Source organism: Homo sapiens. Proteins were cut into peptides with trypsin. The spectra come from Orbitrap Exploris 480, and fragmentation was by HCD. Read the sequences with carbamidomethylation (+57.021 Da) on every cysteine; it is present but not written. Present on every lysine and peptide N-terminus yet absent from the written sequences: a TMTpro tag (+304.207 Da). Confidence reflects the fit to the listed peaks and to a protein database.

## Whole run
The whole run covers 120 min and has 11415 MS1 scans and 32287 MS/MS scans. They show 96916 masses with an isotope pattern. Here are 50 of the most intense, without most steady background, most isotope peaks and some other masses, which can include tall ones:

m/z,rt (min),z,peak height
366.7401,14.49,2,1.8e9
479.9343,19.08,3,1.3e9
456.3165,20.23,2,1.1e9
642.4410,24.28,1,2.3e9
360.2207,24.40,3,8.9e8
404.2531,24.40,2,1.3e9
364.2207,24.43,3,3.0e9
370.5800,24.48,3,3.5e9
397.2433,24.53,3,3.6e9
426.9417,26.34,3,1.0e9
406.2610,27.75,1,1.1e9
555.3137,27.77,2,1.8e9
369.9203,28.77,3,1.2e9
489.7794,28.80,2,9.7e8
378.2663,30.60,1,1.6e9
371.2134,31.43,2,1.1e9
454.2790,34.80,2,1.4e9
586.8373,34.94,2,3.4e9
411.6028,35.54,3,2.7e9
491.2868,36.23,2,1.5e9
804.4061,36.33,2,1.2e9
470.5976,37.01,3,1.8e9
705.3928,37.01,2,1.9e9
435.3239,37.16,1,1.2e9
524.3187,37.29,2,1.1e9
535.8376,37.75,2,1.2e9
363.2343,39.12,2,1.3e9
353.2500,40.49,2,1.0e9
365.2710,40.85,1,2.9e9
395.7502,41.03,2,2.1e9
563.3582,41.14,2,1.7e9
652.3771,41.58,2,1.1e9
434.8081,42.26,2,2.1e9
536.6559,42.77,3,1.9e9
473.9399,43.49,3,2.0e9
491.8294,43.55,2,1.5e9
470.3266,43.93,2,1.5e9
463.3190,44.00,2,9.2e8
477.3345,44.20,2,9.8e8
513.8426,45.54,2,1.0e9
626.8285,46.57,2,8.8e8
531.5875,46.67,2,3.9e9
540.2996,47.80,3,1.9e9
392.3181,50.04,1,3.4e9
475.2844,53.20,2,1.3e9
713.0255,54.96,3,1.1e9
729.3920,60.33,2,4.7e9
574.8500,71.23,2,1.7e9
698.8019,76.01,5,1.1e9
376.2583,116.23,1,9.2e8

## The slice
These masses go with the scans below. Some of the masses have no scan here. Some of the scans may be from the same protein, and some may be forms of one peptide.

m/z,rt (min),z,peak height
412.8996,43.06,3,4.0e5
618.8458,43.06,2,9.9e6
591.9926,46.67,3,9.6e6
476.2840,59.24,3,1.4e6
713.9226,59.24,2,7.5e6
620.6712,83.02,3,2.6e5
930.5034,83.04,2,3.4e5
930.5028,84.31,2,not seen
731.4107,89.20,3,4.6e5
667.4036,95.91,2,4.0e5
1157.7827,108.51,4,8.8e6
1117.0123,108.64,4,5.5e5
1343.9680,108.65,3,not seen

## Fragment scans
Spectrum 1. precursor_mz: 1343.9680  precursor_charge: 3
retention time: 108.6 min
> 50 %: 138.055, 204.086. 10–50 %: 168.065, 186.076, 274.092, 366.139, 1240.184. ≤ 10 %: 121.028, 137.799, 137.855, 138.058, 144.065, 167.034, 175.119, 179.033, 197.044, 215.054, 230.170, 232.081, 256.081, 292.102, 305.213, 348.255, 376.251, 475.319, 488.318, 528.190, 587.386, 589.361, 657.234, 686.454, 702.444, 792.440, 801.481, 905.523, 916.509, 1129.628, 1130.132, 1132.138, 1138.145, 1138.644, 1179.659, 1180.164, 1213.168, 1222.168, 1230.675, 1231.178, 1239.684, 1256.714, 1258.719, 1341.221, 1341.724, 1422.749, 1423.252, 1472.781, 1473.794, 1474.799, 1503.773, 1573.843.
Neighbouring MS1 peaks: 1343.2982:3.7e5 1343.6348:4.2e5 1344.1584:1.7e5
Fragment annotation:
  138.055 ox HexNAc fragment
  144.065 ox HexNAc fragment
  168.065 ox HexNAc-2H2O
  175.119 y1+
  186.076 ox HexNAc-H2O
  204.086 ox HexNAc
  305.213 tag ion
  348.255 a1+
  366.139 ox HexHexNAc
  376.251 b1+
  475.319 b2+
  488.318 y4+
  528.190 ox Hex2HexNAc
  587.386 y5+
  589.361 b3+
  686.454 y6+
  702.444 b4+
  801.481 y7+
  916.509 y8+
  1138.145 Y0++
  1138.644 Y0++ 13C
  1239.684 y11-NH3+
  1256.714 y11+
  1341.221 Y2++
  1341.724 Y2++ 13C
  1472.781 y13+
  1473.794 y13+ 13C
  1474.799 b11+
  1573.843 y14+
Possible sequences:
#1 AVNITSENLIDDVVSLIR plus an N-glycan near 1753 Da; its composition is open, taking the precursor as the M+2 isotope peak: 90%

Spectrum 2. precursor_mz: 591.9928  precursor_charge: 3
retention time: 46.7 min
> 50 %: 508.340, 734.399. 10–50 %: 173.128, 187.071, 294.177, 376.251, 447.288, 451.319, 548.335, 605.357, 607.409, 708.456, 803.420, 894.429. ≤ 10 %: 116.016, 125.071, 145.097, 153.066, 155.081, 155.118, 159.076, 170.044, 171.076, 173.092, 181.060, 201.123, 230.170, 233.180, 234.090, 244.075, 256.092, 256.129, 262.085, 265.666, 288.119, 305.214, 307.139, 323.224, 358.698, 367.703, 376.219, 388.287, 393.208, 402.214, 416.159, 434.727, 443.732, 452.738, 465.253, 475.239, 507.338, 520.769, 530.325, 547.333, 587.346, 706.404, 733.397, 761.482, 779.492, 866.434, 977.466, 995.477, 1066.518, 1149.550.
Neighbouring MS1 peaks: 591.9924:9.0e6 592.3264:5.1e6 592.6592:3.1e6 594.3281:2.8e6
Fragment annotation:
  145.097 int. AT-CO
  155.081 int. AT-H2O
  159.076 int. TG
  173.092 int. AT
  173.128 int. TV-CO
  187.071 int. GE
  201.123 int. TV
  234.090 int. CT-CO
  244.075 int. CT-H2O
  262.085 int. CT
  288.119 int. TGE
  305.214 tag ion
  376.251 b1+
  447.288 b2+
  451.319 y1+
  508.340 y2+
  530.325 b3-H2O+
  548.335 b3+
  587.346 b4-H2O+
  605.357 b4+
  607.409 y3+
  706.404 a5+
  708.456 y4+
  734.399 b5+
  761.482 y5-H2O+
  779.492 y5+
  866.434 a6+
  894.429 b6+
  977.466 b7-H2O+
  995.477 b7+
  1066.518 b8+
  1149.550 b9-H2O+
Possible sequences:
#1 AATGECTATVGK: 99%

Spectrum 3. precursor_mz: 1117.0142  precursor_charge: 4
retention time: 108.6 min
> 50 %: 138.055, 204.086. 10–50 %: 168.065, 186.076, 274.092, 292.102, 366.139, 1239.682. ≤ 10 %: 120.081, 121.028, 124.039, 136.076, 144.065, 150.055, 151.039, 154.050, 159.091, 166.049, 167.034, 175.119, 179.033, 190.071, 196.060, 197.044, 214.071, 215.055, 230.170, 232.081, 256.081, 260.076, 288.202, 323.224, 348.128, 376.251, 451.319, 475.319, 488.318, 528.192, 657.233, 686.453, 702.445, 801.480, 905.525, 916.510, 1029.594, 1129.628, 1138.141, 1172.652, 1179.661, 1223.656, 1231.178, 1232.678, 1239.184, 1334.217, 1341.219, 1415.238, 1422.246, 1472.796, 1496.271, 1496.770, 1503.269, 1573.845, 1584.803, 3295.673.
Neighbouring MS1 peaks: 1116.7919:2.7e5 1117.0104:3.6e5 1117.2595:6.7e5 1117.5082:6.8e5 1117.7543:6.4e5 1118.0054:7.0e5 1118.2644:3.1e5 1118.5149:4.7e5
Fragment annotation:
  138.055 ox HexNAc fragment
  144.065 ox HexNAc fragment
  168.065 ox HexNAc-2H2O
  175.119 y1+
  186.076 ox HexNAc-H2O
  204.086 ox HexNAc
  274.092 ox NeuAc-H2O
  288.202 y2+
  292.102 ox NeuAc
  366.139 ox HexHexNAc
  376.251 b1+
  475.319 b2+
  488.318 y4+
  528.192 ox Hex2HexNAc
  657.233 ox HexHexNAcNeuAc
  686.453 y6+
  702.445 b4+
  801.480 y7+
  916.510 y8+
  1029.594 y9+
  1138.141 Y0++
  1239.682 y11-NH3+
  1341.219 Y2++
  1422.246 Y3++
  1472.796 y13+
  1503.269 Y4++
  1573.845 y14+
Possible sequences:
#1 AVNITSENLIDDVVSLIR carrying about 2190 Da of N-glycan of unsettled composition: 90%

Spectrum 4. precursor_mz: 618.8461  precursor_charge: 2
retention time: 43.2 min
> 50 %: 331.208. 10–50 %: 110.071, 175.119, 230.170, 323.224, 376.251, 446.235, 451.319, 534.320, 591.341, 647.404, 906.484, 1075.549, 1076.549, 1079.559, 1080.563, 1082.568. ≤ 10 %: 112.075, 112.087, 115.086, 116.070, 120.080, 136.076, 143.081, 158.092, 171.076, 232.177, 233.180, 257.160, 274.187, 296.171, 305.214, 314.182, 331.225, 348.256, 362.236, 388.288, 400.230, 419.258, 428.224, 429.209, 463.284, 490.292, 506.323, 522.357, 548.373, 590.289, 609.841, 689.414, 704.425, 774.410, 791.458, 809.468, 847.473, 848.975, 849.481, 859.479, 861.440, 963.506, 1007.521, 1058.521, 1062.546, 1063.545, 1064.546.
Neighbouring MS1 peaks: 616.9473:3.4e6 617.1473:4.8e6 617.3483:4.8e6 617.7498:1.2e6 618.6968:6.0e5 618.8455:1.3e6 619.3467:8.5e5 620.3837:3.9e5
Fragment annotation:
  112.087 imm(R-NH3)
  158.092 y1-NH3+
  175.119 y1+
  257.160 y2-NH3+
  274.187 y2+
  305.214 tag ion
  314.182 y3-NH3+
  331.208 y3+
  348.256 a1+
  376.251 b1+
  428.224 y4-H2O+
  429.209 y4-NH3+
  446.235 y4+
  463.284 b2+
  506.323 a3+
  534.320 b3+
  590.289 y6+
  609.841 prec-H2O++
  647.404 b4+
  704.425 b5+
  774.410 y8+
  791.458 b6+
  861.440 y9+
  906.484 b7+
  963.506 b8+
Possible sequences:
#1 ASALGSDGVR: 99%

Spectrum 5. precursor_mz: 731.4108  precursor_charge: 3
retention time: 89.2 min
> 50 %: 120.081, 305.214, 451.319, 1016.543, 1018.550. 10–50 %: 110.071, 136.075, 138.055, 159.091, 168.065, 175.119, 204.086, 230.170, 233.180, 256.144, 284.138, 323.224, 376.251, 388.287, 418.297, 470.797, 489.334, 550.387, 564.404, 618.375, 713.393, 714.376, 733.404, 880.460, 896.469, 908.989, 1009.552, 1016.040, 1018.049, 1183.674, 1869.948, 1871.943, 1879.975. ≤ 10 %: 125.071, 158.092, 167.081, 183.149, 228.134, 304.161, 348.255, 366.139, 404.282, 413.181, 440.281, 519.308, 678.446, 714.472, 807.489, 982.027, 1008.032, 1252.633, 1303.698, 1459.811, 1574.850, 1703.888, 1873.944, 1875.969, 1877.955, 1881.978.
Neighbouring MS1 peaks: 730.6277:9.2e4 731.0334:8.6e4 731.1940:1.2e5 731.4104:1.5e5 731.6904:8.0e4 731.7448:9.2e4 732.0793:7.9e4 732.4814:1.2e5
Fragment annotation:
  120.081 imm(F)
  136.075 imm(Y)
  305.214 tag ion
  348.255 a1+
  376.251 b1+
  451.319 y1+
  470.797 y5++
  489.334 b2+
  618.375 b3+
  733.404 b4+
  896.469 b5+
  908.989 y12++
  1009.552 b6+
  1183.674 y7+
  1252.633 b8+
  1459.811 y9+
  1574.850 y10+
  1703.888 y11+
Possible sequences:
#1 AIEDYINEFSVRK: 98%

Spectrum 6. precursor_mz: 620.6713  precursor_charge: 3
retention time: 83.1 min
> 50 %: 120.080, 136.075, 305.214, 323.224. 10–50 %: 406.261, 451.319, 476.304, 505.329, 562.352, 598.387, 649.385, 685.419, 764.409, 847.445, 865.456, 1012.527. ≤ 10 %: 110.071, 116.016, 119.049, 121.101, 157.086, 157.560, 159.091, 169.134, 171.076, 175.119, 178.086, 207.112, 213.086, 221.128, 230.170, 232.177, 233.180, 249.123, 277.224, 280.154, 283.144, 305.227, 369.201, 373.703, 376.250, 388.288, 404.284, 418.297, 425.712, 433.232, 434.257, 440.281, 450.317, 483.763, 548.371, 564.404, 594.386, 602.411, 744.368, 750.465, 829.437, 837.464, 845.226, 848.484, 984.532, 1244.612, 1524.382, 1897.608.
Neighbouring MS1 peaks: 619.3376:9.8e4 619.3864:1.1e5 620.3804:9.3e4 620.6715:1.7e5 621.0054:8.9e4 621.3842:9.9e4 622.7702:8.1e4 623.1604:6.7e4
Fragment annotation:
  120.080 imm(F)
  136.075 imm(Y)
  221.128 int. TF-CO
  249.123 int. TF
  305.214 tag ion
  406.261 b1+
  451.319 y1+
  505.329 b2+
  562.352 b3+
  598.387 y2+
  649.385 b4+
  685.419 y3+
  764.409 b5+
  837.464 a6+
  847.445 b6-H2O+
  848.484 y4+
  865.456 b6+
  984.532 a7+
  1012.527 b7+
  1244.612 b9-H2O+
Possible sequences:
#1 TVGSDTFYSFK: 99%

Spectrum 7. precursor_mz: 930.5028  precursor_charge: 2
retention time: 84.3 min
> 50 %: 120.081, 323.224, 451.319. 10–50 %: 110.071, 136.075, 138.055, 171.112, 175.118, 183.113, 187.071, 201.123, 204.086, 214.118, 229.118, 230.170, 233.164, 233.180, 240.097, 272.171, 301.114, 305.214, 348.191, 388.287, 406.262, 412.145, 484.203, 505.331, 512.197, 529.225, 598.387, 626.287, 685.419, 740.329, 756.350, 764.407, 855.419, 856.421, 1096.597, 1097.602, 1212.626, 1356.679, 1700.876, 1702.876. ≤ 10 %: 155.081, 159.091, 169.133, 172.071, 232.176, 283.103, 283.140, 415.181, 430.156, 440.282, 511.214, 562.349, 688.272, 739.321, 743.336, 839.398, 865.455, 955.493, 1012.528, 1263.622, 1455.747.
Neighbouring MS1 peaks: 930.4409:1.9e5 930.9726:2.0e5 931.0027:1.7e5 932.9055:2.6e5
Same neutral mass as scan 6, in a different charge state. Recurring here: that scan's b2+, b3+, b5+, b6+, b7+, y1+, y2+ and y3+.
Fragment annotation:
  120.081 imm(F)
  136.075 imm(Y)
  305.214 tag ion
  406.262 b1+
  451.319 y1+
  505.331 b2+
  562.349 b3+
  598.387 y2+
  685.419 y3+
  764.407 b5+
  865.455 b6+
  1012.528 b7+
  1096.597 y6+
Possible sequences:
#1 TVGSDTFYSFK: 99%

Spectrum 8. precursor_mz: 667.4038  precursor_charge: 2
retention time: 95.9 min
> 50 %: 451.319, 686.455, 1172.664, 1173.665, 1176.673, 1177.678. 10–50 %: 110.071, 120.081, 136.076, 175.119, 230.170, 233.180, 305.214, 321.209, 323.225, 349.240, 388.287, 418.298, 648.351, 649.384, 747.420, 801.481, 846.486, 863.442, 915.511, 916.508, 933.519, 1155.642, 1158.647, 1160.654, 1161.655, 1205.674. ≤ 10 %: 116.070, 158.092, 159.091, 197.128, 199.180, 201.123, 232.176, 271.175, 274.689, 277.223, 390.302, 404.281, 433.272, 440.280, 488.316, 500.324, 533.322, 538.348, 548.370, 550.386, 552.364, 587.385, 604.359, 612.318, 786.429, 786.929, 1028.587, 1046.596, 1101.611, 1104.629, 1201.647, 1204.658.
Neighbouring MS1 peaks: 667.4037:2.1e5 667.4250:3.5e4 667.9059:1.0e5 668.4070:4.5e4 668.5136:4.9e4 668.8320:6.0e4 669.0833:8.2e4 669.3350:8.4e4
Fragment annotation:
  158.092 y1-NH3+
  175.119 y1+
  271.175 y2-NH3+
  305.214 tag ion
  390.302 a1+
  418.298 b1+
  488.316 y4+
  533.322 b2+
  587.385 y5+
  648.351 b3+
  686.455 y6+
  747.420 b4+
  801.481 y7+
  846.486 b5+
  915.511 b6-H2O+
  916.508 y8+
  933.519 b6+
  1028.587 b7-H2O+
  1046.596 b7+
Possible sequences:
#1 IDDVVSLIR: 99%

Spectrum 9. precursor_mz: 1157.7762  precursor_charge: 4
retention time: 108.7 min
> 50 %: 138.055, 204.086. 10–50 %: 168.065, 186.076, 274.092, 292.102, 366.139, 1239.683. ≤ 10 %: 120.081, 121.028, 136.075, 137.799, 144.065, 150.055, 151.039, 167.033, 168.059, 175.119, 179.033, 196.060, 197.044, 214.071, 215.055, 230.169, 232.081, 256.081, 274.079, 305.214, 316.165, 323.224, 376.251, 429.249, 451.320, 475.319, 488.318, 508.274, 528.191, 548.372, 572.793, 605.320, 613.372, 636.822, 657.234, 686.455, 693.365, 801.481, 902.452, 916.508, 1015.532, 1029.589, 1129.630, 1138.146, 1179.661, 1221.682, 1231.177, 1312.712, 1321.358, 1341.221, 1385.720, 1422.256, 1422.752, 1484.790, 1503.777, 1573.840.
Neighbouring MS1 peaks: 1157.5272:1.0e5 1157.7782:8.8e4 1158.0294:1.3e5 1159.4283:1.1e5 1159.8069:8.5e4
Fragment annotation:
  138.055 ox HexNAc fragment
  144.065 ox HexNAc fragment
  168.065 ox HexNAc-2H2O
  175.119 y1+
  186.076 ox HexNAc-H2O
  204.086 ox HexNAc
  305.214 tag ion
  366.139 ox HexHexNAc
  376.251 b1+
  475.319 b2+
  488.318 y4+
  528.191 ox Hex2HexNAc
  686.455 y6+
  801.481 y7+
  916.508 y8+
  1029.589 y9+
  1138.146 Y0++
  1239.683 y11-NH3+
  1341.221 Y2++
  1422.256 Y3++
  1422.752 Y3++ 13C
  1573.840 y14+
Possible sequences:
#1 AVNITSENLIDDVVSLIR with an N-glycan of about 2353 Da, composition not settled: 90%

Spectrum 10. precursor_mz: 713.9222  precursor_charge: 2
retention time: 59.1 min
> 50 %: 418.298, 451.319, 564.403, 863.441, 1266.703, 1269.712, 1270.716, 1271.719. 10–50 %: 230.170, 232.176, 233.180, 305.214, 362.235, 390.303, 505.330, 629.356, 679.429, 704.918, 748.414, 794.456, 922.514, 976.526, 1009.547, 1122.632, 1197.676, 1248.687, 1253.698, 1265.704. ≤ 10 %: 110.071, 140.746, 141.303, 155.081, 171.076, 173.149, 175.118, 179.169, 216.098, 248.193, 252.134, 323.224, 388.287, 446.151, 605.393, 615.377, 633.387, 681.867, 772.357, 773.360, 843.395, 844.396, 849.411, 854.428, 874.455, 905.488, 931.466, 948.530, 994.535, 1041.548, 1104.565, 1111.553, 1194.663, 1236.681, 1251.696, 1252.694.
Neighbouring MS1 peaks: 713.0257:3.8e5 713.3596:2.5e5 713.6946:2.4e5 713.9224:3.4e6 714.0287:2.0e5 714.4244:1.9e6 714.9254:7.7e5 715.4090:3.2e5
Fragment annotation:
  216.098 int. SQ
  305.214 tag ion
  390.303 a1+
  418.298 b1+
  446.151 int. SQDD
  451.319 y1+
  505.330 b2+
  564.403 y2+
  605.393 a3+
  615.377 b3-H2O+
  633.387 b3+
  679.429 y3+
  704.918 prec-H2O++
  748.414 b4+
  794.456 y4+
  863.441 b5+
  905.488 y5-NH3+
  922.514 y5+
  948.530 a6+
  976.526 b6+
  1009.547 y6+
Possible sequences:
#1 LSQDDIK: 99%

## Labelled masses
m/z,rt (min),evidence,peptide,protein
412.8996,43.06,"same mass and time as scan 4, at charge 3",ASALGSDGVR,a variant or close relative of MYO1C
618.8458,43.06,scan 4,ASALGSDGVR,a variant or close relative of MYO1C
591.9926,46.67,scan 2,AATGECTATVGK,KNG1
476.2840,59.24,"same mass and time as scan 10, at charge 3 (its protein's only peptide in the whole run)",LSQDDIK,MMP2 (or a close relative) (rests on one peptide)
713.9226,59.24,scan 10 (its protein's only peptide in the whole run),LSQDDIK,MMP2 (or a close relative) (rests on one peptide)
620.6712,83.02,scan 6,TVGSDTFYSFK,KNG1
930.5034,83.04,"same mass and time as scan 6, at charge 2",TVGSDTFYSFK,KNG1
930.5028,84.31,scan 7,TVGSDTFYSFK,KNG1
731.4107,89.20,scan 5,AIEDYINEFSVRK,C9
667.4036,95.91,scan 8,IDDVVSLIR,C9
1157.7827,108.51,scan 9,AVNITSENLIDDVVSLIR carrying about 2353 Da of N-glycan of unsettled composition,C9
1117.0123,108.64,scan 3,"AVNITSENLIDDVVSLIR with an N-glycan of about 2190 Da, composition not settled",C9
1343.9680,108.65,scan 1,"AVNITSENLIDDVVSLIR with an N-glycan of about 1753 Da, composition not settled, taking the precursor as the M+2 isotope peak",C9

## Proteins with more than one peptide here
- Scans 1, 3, 5, 8 and 9: 3 peptides of Complement component C9 (C9, P02748). These scans cover residues 413-430 and 497-509 of its 559 residues.
- Scans 2, 6 and 7: 2 peptides of Kininogen-1 (KNG1, P01042). These scans cover residues 65-75 and 102-113 of its 644 residues.